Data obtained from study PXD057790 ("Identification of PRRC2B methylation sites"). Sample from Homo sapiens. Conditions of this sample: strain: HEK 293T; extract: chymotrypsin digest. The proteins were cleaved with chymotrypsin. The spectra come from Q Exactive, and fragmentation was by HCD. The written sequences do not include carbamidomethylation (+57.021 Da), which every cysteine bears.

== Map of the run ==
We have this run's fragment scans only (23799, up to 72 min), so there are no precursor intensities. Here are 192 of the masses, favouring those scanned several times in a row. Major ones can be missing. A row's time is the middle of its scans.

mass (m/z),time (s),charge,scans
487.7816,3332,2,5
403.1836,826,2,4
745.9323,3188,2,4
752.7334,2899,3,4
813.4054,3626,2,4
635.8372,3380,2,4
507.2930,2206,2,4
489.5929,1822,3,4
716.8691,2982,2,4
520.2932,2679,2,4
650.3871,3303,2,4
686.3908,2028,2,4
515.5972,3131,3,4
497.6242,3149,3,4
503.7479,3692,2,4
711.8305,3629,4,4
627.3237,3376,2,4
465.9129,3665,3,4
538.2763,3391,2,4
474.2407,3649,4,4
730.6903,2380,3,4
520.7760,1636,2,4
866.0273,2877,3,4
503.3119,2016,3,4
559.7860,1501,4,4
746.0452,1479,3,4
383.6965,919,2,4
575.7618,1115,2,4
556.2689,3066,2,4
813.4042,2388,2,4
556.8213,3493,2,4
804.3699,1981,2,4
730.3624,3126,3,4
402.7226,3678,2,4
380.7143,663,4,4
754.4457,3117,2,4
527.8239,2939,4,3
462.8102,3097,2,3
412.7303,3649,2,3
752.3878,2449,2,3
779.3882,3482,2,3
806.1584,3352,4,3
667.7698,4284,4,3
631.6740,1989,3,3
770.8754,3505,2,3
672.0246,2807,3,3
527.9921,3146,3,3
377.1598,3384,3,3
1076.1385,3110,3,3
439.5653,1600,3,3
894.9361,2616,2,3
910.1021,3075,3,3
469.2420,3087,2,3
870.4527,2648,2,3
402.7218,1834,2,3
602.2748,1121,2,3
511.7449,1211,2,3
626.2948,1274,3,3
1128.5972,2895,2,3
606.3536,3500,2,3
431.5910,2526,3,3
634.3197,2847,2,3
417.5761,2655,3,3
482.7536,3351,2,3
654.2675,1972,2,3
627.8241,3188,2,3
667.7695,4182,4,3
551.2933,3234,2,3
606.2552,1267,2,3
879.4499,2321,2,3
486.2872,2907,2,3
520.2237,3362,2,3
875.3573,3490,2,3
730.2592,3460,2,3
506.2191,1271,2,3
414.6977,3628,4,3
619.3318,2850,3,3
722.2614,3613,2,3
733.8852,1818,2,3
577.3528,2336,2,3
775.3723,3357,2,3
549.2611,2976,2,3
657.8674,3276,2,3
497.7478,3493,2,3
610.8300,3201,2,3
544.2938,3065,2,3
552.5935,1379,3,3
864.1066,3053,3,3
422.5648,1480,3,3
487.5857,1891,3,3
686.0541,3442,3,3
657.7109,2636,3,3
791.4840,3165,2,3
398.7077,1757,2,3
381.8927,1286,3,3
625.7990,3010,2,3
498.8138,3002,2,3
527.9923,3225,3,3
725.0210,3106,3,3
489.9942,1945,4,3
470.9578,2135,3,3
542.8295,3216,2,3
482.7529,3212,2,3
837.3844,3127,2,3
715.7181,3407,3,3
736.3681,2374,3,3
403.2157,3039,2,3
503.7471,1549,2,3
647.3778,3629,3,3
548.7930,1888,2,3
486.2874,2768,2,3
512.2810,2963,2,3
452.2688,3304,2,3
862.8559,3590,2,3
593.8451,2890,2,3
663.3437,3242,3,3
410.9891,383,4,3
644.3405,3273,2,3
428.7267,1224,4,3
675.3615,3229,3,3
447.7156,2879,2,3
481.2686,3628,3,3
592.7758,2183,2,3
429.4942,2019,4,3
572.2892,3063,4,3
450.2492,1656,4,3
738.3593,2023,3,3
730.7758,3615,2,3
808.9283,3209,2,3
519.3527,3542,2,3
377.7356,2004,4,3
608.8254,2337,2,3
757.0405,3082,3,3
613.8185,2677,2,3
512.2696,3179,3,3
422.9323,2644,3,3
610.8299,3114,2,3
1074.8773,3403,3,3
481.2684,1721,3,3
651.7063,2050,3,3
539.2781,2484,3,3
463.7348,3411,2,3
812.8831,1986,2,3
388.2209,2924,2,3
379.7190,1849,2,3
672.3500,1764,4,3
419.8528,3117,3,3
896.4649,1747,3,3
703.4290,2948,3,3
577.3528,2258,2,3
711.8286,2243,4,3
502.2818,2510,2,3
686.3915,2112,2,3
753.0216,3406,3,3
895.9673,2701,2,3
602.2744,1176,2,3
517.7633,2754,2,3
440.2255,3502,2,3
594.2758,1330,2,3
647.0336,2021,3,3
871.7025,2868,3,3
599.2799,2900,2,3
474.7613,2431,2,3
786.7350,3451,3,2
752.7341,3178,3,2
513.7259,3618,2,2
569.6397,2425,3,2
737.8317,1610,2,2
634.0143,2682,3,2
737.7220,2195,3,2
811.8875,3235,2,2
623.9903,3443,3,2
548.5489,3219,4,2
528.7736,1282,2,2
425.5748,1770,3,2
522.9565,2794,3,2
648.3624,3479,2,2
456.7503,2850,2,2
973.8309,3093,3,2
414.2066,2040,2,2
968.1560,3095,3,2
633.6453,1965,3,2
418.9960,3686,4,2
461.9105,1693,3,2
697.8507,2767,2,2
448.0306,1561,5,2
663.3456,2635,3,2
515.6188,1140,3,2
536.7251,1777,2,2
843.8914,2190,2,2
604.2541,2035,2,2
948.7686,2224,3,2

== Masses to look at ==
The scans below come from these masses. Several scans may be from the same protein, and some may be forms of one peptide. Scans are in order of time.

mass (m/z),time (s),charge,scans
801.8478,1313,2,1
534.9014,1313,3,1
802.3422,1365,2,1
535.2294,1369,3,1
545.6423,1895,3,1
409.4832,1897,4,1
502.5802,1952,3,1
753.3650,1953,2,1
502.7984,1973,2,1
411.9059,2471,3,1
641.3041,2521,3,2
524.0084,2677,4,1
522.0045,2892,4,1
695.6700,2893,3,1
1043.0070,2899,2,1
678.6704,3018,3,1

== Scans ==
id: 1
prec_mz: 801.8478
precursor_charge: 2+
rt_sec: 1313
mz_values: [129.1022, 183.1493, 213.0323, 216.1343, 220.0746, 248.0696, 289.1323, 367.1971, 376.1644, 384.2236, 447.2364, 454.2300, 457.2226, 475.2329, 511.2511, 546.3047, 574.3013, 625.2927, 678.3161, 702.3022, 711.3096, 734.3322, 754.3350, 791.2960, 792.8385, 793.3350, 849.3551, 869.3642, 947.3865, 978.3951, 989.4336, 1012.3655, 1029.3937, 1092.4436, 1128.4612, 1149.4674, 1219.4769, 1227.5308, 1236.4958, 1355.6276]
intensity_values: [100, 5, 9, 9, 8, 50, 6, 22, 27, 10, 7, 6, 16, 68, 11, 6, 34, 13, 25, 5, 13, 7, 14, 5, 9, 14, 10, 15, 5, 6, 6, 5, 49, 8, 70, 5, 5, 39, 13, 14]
Identified fragments: 216.1343 int SK, 220.0746 a(2), 248.0696 b(2), 289.1323 int CK, 367.1971 y(3), 376.1644 b(3), 447.2364 a(4), 454.2300 y(4), 457.2226 b(4)-H2O, 475.2329 b(4), 511.2511 y(5), 546.3047 a(5), 574.3013 b(5), 625.2927 y(6), 678.3161 y(12) 2+, 702.3022 b(13)-H2O 2+, 711.3096 b(13) 2+, 734.3322 b(6), 754.3350 y(7), 792.8385 precursor-H2O 2+, 793.3350 precursor-NH3 2+, 849.3551 b(7), 869.3642 y(8), 978.3951 b(8), 1012.3655 y(9)-NH3, 1029.3937 y(9), 1092.4436 b(9), 1128.4612 y(10), 1149.4674 b(10), 1219.4769 b(11)-NH3, 1227.5308 y(11), 1236.4958 b(11), 1355.6276 y(12)
Peptide: SCKVVCDENGSKGY
Posterior probability: 99%
Next best: none
From: Polyadenylate-binding protein 1 (PABPC1, P11940) (or a close relative)

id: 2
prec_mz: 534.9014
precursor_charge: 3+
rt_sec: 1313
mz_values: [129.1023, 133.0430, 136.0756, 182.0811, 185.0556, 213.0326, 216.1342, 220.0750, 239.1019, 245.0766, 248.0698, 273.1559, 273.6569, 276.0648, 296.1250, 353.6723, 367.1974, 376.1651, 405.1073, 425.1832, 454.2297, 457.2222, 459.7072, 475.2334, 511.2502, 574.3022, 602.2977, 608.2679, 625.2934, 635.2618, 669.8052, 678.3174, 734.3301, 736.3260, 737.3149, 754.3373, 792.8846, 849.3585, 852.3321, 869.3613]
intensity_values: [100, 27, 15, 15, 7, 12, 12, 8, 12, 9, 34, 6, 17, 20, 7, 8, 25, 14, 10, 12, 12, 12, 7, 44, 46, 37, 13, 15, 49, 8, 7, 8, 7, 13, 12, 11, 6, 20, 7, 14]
The same neutral mass as scan 1, at another charge and at about the same time. The peaks in common include scan 1's b(7), y(3), y(4), y(5), y(6), y(7), y(8) and y(12) 2+.
Identified fragments: 133.0430 C(cam) immonium, 136.0756 Y immonium, 182.0811 y(1), 216.1342 int SK, 220.0750 a(2), 239.1019 y(2), 245.0766 int DE, 248.0698 b(2), 273.1559 int GSK, 276.0648 int CD, 367.1974 y(3), 376.1651 b(3), 405.1073 int CDE, 425.1832 b(7) 2+, 454.2297 y(4), 457.2222 b(4)-H2O, 475.2334 b(4), 511.2502 y(5), 574.3022 b(5), 608.2679 y(6)-NH3, 625.2934 y(6), 669.8052 y(12)-NH3 2+, 678.3174 y(12) 2+, 734.3301 b(6), 736.3260 y(7)-H2O, 737.3149 y(7)-NH3, 754.3373 y(7), 849.3585 b(7), 852.3321 y(8)-NH3, 869.3613 y(8)
Peptide: SCKVVCDENGSKGY
Posterior probability: 99%
Next best: none
From: Polyadenylate-binding protein 1 (PABPC1, P11940) (or a close relative)

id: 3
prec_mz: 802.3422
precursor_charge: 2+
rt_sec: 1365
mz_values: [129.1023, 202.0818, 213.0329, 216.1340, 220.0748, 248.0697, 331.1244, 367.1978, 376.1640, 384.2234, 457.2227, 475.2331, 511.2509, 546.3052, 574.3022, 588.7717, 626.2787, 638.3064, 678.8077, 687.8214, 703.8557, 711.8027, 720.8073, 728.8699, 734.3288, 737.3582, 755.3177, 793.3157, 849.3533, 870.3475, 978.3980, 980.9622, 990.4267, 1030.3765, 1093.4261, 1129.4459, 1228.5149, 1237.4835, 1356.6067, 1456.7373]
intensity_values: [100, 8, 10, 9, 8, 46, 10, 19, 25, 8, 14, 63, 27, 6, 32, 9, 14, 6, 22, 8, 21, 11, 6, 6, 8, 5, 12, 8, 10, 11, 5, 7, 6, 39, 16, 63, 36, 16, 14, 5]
Relative to scan 2, the neutral mass is about 0.99 Da heavier. The peaks in common include scan 2's b(2), b(3), b(4), b(5), b(6), b(7), y(3) and y(5). Moved by the same mass, divided by the ion's charge: scan 2's y(6) to 626.2787, y(7) to 755.3177, y(8) to 870.3475, y(12) 2+ to 678.8077.
Identified fragments: 216.1340 int SK, 220.0748 a(2), 248.0697 b(2), 367.1978 y(3), 376.1640 b(3), 457.2227 b(4)-H2O, 475.2331 b(4), 511.2509 y(5), 546.3052 a(5), 574.3022 b(5), 626.2787 y(6), 678.8077 y(12) 2+, 711.8027 b(13) 2+, 734.3288 b(6), 755.3177 y(7), 849.3533 b(7), 870.3475 y(8), 978.3980 b(8), 1030.3765 y(9), 1093.4261 b(9), 1129.4459 y(10), 1228.5149 y(11), 1237.4835 b(11), 1356.6067 y(12)
Peptide: SCKVVCDEN[Deamidated]GSKGY
Posterior probability: 99%
Next best: none
From: Polyadenylate-binding protein 1 (PABPC1, P11940) (or a close relative)

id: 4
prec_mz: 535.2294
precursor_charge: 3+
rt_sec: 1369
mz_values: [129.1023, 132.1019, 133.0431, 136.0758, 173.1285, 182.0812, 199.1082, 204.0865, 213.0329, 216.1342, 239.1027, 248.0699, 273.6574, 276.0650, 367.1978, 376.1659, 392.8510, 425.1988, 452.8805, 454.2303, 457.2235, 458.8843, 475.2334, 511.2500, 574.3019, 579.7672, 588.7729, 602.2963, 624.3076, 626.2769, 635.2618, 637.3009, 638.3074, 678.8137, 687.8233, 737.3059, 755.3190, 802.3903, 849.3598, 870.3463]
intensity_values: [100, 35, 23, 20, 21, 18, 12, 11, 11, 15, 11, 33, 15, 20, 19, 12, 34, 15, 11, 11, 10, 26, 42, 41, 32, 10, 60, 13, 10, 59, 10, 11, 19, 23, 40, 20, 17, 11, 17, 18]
Same neutral mass as scan 3, at another charge and at about the same time. The peaks in common include that scan's b(5), b(7), y(3), y(5), y(6), y(7), y(8) and y(12) 2+.
Identified fragments: 133.0431 C(cam) immonium, 136.0758 Y immonium, 182.0812 y(1), 216.1342 int SK, 239.1027 y(2), 248.0699 b(2), 276.0650 int CD, 367.1978 y(3), 376.1659 b(3), 454.2303 y(4), 457.2235 b(4)-H2O, 475.2334 b(4), 511.2500 y(5), 574.3019 b(5), 626.2769 y(6), 678.8137 y(12) 2+, 737.3059 y(7)-H2O, 755.3190 y(7), 849.3598 b(7), 870.3463 y(8)
Peptide: SCKVVCDEN[Deamidated]GSKGY
Posterior probability: 99%
Next best: none
From: Polyadenylate-binding protein 1 (PABPC1, P11940) (or a close relative)

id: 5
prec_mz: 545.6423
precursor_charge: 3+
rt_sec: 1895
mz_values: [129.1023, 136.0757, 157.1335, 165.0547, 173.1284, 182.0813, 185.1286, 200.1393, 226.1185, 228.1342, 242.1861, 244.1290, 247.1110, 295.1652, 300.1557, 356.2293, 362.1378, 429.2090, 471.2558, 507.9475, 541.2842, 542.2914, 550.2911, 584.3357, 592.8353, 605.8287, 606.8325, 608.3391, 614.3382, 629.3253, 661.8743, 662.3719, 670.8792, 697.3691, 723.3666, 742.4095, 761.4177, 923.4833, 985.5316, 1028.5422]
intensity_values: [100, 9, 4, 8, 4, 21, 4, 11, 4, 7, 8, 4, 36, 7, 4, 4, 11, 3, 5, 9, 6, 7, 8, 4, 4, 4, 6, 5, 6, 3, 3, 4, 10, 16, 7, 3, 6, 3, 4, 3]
Identified fragments: 136.0757 Y immonium, 182.0813 y(1), 242.1861 b(2), 295.1652 y(2), 356.2293 b(3), 429.2090 int DNKA, 471.2558 int KNLD, 507.9475 y(13) 3+, 584.3357 b(5), 608.3391 y(5), 661.8743 b(12)-H2O 2+, 662.3719 b(12)-NH3 2+, 670.8792 b(12) 2+, 697.3691 y(12) 2+, 723.3666 y(6), 761.4177 y(13) 2+, 923.4833 y(8)
Peptide: IKNLDKSIDNKALY
Posterior probability: 99%
Next best: none
From: Polyadenylate-binding protein 1 (PABPC1, P11940) (or a close relative)

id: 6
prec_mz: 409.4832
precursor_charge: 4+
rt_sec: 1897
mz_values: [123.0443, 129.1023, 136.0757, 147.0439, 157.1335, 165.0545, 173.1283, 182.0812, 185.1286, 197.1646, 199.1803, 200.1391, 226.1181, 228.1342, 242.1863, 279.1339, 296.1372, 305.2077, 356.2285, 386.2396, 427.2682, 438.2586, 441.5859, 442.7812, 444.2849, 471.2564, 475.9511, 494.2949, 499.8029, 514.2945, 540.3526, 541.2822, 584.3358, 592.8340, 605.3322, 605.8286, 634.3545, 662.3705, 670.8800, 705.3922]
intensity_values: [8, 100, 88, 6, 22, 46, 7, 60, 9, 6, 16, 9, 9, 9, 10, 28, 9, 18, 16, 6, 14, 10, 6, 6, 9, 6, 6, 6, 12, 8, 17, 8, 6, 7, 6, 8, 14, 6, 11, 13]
Same neutral mass as scan 5, in a different charge state and at about the same time. Shared peaks include scan 5's b(2), b(3), b(5), b(12) 2+ and y(1).
Identified fragments: 136.0757 Y immonium, 182.0812 y(1), 242.1863 b(2), 356.2285 b(3), 427.2682 int NKAL, 471.2564 int KNLD, 494.2949 y(4), 514.2945 b(9) 2+, 584.3358 b(5), 662.3705 b(12)-NH3 2+, 670.8800 b(12) 2+
Peptide: IKNLDKSIDNKALY
Posterior probability: 98%
Next best: none
From: Polyadenylate-binding protein 1 (PABPC1, P11940) (or a close relative)

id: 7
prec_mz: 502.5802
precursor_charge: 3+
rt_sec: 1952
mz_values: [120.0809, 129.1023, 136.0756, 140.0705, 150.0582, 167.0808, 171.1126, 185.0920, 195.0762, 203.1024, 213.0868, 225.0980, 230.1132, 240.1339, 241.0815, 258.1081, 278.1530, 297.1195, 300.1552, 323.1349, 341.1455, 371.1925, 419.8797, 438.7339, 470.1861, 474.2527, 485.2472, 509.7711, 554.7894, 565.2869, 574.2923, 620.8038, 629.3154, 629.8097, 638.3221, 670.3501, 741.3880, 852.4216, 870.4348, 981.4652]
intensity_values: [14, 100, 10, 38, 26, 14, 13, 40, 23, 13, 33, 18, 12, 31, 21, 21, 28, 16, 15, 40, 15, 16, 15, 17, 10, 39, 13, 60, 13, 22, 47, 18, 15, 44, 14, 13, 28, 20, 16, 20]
Identified fragments: 150.0582 y(1), 203.1024 a(2), 213.0868 b(2)-H2O, 278.1530 y(2), 341.1455 b(3)-H2O, 438.7339 y(7) 2+, 470.1861 b(4)-H2O, 474.2527 y(8) 2+, 509.7711 y(9) 2+, 565.2869 y(10)-H2O 2+, 574.2923 y(10) 2+, 629.3154 y(11)-H2O 2+, 629.8097 y(11)-NH3 2+, 638.3221 y(11) 2+
Peptide: ETQEAAERAIEKM
Posterior probability: 99%
Next best: none
From: Polyadenylate-binding protein 1 (PABPC1, P11940)

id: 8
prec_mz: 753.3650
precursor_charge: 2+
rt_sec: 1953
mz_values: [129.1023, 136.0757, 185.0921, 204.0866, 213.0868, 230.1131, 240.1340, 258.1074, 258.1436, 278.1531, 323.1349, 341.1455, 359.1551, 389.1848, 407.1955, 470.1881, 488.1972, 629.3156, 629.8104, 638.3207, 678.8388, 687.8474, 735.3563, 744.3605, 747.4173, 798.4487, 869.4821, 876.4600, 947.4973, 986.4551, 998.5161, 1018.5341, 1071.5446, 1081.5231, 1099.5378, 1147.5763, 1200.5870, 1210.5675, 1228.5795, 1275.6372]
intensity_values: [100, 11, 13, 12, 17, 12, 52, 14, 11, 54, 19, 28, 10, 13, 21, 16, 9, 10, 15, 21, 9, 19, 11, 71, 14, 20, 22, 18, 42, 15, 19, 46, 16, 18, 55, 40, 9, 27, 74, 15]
Identified fragments: 213.0868 b(2)-H2O, 230.1131 int TQ, 240.1340 int EK-H2O, 258.1074 int QE, 258.1436 int EK, 278.1531 y(2), 341.1455 b(3)-H2O, 359.1551 b(3), 389.1848 y(3)-H2O, 407.1955 y(3), 470.1881 b(4)-H2O, 488.1972 b(4), 629.3156 y(11)-H2O 2+, 629.8104 y(11)-NH3 2+, 638.3207 y(11) 2+, 678.8388 b(12) 2+, 744.3605 precursor-H2O 2+, 747.4173 y(6), 876.4600 y(7), 947.4973 y(8), 986.4551 b(9), 1018.5341 y(9), 1071.5446 a(10), 1081.5231 b(10)-H2O, 1099.5378 b(10), 1147.5763 y(10), 1200.5870 a(11), 1210.5675 b(11)-H2O, 1228.5795 b(11), 1275.6372 y(11)
Peptide: ETQEAAERAIEKM
Posterior probability: 99%
Next best: none
From: Polyadenylate-binding protein 1 (PABPC1, P11940)

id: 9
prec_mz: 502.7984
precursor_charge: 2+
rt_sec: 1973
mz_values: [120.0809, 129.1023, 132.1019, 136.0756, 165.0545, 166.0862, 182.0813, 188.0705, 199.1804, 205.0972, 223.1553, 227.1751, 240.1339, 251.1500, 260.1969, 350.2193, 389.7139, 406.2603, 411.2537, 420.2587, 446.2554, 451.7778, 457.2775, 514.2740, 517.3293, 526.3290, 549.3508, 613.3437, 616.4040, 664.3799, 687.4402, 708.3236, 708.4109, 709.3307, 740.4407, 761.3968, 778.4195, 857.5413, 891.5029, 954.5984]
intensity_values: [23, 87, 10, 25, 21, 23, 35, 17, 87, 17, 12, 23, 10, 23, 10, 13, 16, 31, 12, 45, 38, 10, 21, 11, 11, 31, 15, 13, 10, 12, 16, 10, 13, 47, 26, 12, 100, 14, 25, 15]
Identified fragments: 120.0809 F immonium, 166.0862 y(1), 199.1804 a(2), 227.1751 b(2), 389.7139 y(6) 2+, 411.2537 b(7)-H2O 2+, 420.2587 b(7) 2+, 446.2554 y(7) 2+, 514.2740 int NDRK, 549.3508 y(4), 664.3799 y(5), 740.4407 b(6), 761.3968 y(6)-NH3, 778.4195 y(6), 891.5029 y(7)
Peptide: LLNDRKVF
Posterior probability: 99%
Next best: none
From: Polyadenylate-binding protein 1 (PABPC1, P11940) (or a close relative)

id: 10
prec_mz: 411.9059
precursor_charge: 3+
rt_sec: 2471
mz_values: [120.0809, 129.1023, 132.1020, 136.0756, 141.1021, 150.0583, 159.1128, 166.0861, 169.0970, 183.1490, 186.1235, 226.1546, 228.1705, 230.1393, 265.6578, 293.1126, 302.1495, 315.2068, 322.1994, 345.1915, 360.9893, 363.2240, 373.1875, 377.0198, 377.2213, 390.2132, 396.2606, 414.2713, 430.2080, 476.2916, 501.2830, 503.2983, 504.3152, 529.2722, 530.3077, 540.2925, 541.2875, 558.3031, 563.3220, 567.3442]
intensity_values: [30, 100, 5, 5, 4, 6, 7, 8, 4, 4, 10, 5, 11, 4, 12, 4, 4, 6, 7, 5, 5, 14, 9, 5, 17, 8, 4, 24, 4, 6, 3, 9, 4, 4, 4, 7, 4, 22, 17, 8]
Identified fragments: 120.0809 F immonium, 150.0583 y(1), 169.0970 b(2)-NH3, 186.1235 b(2), 302.1495 int FGP, 373.1875 b(4)-NH3, 377.2213 y(3), 390.2132 b(4), 414.2713 int SVKV, 476.2916 y(4), 530.3077 a(6), 540.2925 b(6)-H2O, 558.3031 b(6), 563.3220 y(5)
Peptide: GKFGPALSVKVM
Posterior probability: 99%
Next best: none
From: Polyadenylate-binding protein 1 (PABPC1, P11940) (or a close relative)

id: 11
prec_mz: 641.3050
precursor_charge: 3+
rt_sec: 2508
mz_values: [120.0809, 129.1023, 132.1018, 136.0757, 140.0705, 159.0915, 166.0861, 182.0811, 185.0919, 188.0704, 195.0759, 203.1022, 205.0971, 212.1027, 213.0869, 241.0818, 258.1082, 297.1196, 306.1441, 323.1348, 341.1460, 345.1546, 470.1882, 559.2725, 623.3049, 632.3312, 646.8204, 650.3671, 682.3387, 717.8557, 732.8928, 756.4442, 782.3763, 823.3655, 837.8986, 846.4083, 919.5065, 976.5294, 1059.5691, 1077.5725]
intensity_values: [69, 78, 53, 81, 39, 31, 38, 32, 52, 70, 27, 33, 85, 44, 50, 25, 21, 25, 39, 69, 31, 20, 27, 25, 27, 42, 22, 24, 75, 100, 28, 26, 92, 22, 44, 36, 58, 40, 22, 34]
Compared with scan 7, the neutral mass is about 416.17 Da heavier. Moved by the same mass, divided by the ion's charge: that scan's y(7) 2+ to 646.8204 (y(11) 2+ here), y(8) 2+ to 682.3387 (y(12) 2+ here), y(9) 2+ to 717.8557 (y(13) 2+ here), y(10) 2+ to 782.3763 (y(14) 2+ here), y(11) 2+ to 846.4083 (y(15) 2+ here).
Identified fragments: 132.1018 y(1), 203.1022 a(2), 213.0869 b(2)-H2O, 341.1460 b(3)-H2O, 470.1882 b(4)-H2O, 646.8204 y(11) 2+, 682.3387 y(12) 2+, 717.8557 y(13) 2+, 782.3763 y(14) 2+, 823.3655 y(7), 837.8986 y(15)-NH3 2+, 846.4083 y(15) 2+
Peptide: ETQEAAERAIEKMN[Deamidated]GML
Posterior probability: 85%
Next best: none
From: Polyadenylate-binding protein 1 (PABPC1, P11940)

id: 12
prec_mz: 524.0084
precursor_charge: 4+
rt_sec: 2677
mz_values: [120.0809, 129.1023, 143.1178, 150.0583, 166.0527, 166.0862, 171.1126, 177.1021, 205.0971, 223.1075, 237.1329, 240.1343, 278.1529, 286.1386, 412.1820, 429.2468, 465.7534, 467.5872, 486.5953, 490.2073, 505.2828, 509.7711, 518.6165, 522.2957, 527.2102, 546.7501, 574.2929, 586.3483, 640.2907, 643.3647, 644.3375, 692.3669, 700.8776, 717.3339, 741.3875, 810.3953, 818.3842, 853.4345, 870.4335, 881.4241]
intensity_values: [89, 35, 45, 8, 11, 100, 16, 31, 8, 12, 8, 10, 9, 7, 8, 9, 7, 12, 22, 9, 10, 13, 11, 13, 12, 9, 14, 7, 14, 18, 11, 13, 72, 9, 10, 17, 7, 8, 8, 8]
Relative to scan 7, this peptide measures about 587.29 Da heavier. Shared peaks include scan 7's y(1), y(2), y(9) 2+ and y(10) 2+.
Identified fragments: 120.0809 F immonium, 150.0583 y(1), 177.1021 a(2), 205.0971 b(2), 278.1529 y(2), 509.7711 y(9) 2+, 574.2929 y(10) 2+, 717.3339 b(6), 818.3842 b(7)
Peptide: GFVHFETQEAAERAIEKM
Posterior probability: 90%
Next best: none
From: Polyadenylate-binding protein 1 (PABPC1, P11940)

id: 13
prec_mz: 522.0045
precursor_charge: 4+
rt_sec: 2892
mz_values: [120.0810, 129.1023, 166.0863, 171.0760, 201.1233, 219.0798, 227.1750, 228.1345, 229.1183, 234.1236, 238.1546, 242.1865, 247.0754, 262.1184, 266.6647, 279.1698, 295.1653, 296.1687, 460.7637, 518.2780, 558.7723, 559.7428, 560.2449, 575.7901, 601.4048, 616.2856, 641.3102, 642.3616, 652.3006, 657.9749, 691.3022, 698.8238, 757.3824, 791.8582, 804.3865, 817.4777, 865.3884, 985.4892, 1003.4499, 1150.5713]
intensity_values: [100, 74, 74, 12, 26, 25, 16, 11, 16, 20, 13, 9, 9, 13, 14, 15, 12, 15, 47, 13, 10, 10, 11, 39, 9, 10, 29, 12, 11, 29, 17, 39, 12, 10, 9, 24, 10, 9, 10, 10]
Identified fragments: 120.0810 F immonium, 166.0863 y(1), 201.1233 int DL-CO, 219.0798 int DM-CO, 229.1183 int DL, 234.1236 int NF-CO, 242.1865 b(2), 247.0754 int DM, 262.1184 int NF, 279.1698 y(2), 460.7637 y(7) 2+, 518.2780 y(8) 2+, 575.7901 y(9) 2+, 641.3102 y(10) 2+, 657.9749 y(16) 3+, 698.8238 y(11) 2+, 791.8582 y(13) 2+, 804.3865 b(7), 865.3884 y(14) 2+, 1150.5713 y(9)
Peptide: IKNFGEDMDDERLKDLF
Posterior probability: 99%
Next best: none
From: Polyadenylate-binding protein 1 (PABPC1, P11940) (or a close relative)

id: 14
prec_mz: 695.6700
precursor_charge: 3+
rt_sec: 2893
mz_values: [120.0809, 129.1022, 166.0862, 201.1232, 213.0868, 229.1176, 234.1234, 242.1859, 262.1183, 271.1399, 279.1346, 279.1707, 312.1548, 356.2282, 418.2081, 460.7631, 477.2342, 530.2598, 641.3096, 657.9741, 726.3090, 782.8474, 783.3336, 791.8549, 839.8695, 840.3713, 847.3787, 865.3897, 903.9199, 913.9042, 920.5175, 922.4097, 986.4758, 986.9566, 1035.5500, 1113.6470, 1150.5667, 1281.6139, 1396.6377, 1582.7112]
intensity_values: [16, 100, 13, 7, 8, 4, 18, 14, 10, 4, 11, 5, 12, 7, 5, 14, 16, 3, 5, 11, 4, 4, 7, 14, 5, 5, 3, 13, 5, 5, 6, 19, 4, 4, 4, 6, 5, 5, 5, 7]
Same neutral mass as scan 13, in a different charge state and at about the same time. The peaks in common include that scan's y(1), y(2), y(7) 2+, y(9), y(10) 2+, y(13) 2+, y(14) 2+ and y(16) 3+.
Identified fragments: 120.0809 F immonium, 166.0862 y(1), 201.1232 int DL-CO, 229.1176 int DL, 234.1234 int NF-CO, 242.1859 b(2), 262.1183 int NF, 279.1707 y(2), 356.2282 b(3), 460.7631 y(7) 2+, 641.3096 y(10) 2+, 657.9741 y(16) 3+, 782.8474 y(13)-H2O 2+, 791.8549 y(13) 2+, 865.3897 y(14) 2+, 903.9199 b(15) 2+, 913.9042 y(15)-NH3 2+, 920.5175 y(7), 922.4097 y(15) 2+, 1035.5500 y(8), 1150.5667 y(9), 1281.6139 y(10), 1396.6377 y(11), 1582.7112 y(13)
Peptide: IKNFGEDMDDERLKDLF
Posterior probability: 99%
Next best: none
From: Polyadenylate-binding protein 1 (PABPC1, P11940) (or a close relative)

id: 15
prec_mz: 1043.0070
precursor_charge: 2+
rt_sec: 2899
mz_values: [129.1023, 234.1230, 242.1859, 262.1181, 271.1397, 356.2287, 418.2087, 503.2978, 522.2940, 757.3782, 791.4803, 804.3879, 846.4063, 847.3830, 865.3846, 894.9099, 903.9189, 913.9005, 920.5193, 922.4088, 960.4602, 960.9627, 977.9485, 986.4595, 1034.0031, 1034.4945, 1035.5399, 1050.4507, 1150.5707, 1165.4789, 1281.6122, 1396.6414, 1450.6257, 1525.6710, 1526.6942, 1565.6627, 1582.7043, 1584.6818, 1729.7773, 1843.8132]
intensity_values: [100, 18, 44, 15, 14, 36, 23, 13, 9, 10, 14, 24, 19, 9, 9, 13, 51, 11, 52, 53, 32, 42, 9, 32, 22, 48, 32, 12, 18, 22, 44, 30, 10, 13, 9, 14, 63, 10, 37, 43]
The same neutral mass as scan 13, at another charge and at about the same time. Recurring here: scan 13's b(2), b(7), y(9) and y(14) 2+.
Identified fragments: 234.1230 int NF-CO, 242.1859 b(2), 262.1181 int NF, 356.2287 b(3), 503.2978 b(4), 522.2940 y(4), 791.4803 y(6), 804.3879 b(7), 846.4063 b(14) 2+, 865.3846 y(14) 2+, 894.9099 b(15)-H2O 2+, 903.9189 b(15) 2+, 913.9005 y(15)-NH3 2+, 920.5193 y(7), 922.4088 y(15) 2+, 960.4602 b(16) 2+, 960.9627 b(16) 2+ isotope, 977.9485 y(16)-NH3 2+, 986.4595 y(16) 2+, 1034.0031 precursor-H2O 2+, 1034.4945 precursor-NH3 2+, 1035.5399 y(8), 1050.4507 b(9), 1150.5707 y(9), 1165.4789 b(10), 1281.6122 y(10), 1396.6414 y(11), 1450.6257 b(12), 1525.6710 y(12), 1565.6627 y(13)-NH3, 1582.7043 y(13), 1729.7773 y(14), 1843.8132 y(15)
Peptide: IKNFGEDMDDERLKDLF
Posterior probability: 90%
Next best: none
From: Polyadenylate-binding protein 1 (PABPC1, P11940) (or a close relative)

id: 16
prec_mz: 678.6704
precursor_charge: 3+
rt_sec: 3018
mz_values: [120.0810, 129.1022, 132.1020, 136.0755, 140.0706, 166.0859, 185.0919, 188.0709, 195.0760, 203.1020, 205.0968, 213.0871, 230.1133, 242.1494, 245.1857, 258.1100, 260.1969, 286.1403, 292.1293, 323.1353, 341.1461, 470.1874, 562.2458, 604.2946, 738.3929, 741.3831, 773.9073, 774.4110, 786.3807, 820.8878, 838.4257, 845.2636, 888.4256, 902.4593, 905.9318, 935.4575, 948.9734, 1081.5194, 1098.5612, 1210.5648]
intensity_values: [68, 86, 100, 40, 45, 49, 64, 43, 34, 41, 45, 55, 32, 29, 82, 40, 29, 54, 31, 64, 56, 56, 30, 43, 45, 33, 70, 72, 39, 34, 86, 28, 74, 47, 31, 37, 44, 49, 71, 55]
Compared with scan 7, this peptide measures about 528.27 Da heavier. Moved by the same mass, divided by the ion's charge: that scan's y(8) 2+ to 738.3929 (y(13) 2+ here), y(9) 2+ to 773.9073 (y(14) 2+ here), y(10) 2+ to 838.4257 (y(15) 2+ here), y(11) 2+ to 902.4593 (y(16) 2+ here).
Identified fragments: 132.1020 y(1), 203.1020 a(2), 213.0871 b(2)-H2O, 230.1133 int TQ, 245.1857 y(2), 258.1100 int QE, 341.1461 b(3)-H2O, 470.1874 b(4)-H2O, 738.3929 y(13) 2+, 773.9073 y(14) 2+, 774.4110 y(14) 2+ isotope, 820.8878 b(15)-H2O 2+, 838.4257 y(15) 2+, 902.4593 y(16) 2+, 1081.5194 b(10)-H2O, 1210.5648 b(11)-H2O
Peptide: ETQEAAERAIEKMNGMLL
Posterior probability: 90%
Next best: none
From: Polyadenylate-binding protein 1 (PABPC1, P11940)

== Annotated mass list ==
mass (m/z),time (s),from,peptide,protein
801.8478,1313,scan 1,SCKVVCDENGSKGY,PABPC1 (or a close relative)
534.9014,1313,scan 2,SCKVVCDENGSKGY,PABPC1 (or a close relative)
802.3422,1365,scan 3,SCKVVCDEN[Deamidated]GSKGY,PABPC1 (or a close relative)
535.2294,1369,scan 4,SCKVVCDEN[Deamidated]GSKGY,PABPC1 (or a close relative)
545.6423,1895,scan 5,IKNLDKSIDNKALY,PABPC1 (or a close relative)
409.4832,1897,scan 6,IKNLDKSIDNKALY,PABPC1 (or a close relative)
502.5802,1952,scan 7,ETQEAAERAIEKM,PABPC1
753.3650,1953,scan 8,ETQEAAERAIEKM,PABPC1
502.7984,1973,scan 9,LLNDRKVF,PABPC1 (or a close relative)
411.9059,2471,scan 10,GKFGPALSVKVM,PABPC1 (or a close relative)
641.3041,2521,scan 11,ETQEAAERAIEKMN[Deamidated]GML,PABPC1
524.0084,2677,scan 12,GFVHFETQEAAERAIEKM,PABPC1
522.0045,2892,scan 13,IKNFGEDMDDERLKDLF,PABPC1 (or a close relative)
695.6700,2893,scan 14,IKNFGEDMDDERLKDLF,PABPC1 (or a close relative)
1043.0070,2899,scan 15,IKNFGEDMDDERLKDLF,PABPC1 (or a close relative)
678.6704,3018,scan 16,ETQEAAERAIEKMNGMLL,PABPC1

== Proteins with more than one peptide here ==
- Scans 1, 2, 3, 4, 5, 6, 7, 8, 9, 10, 11, 12, 13, 14, 15 and 16: 9 peptides of Polyadenylate-binding protein 1 (PABPC1, P11940). These scans cover residues 103-116, 127-169 and 195-223 of its 636 residues. 5 of the peptides could also come from a close relative.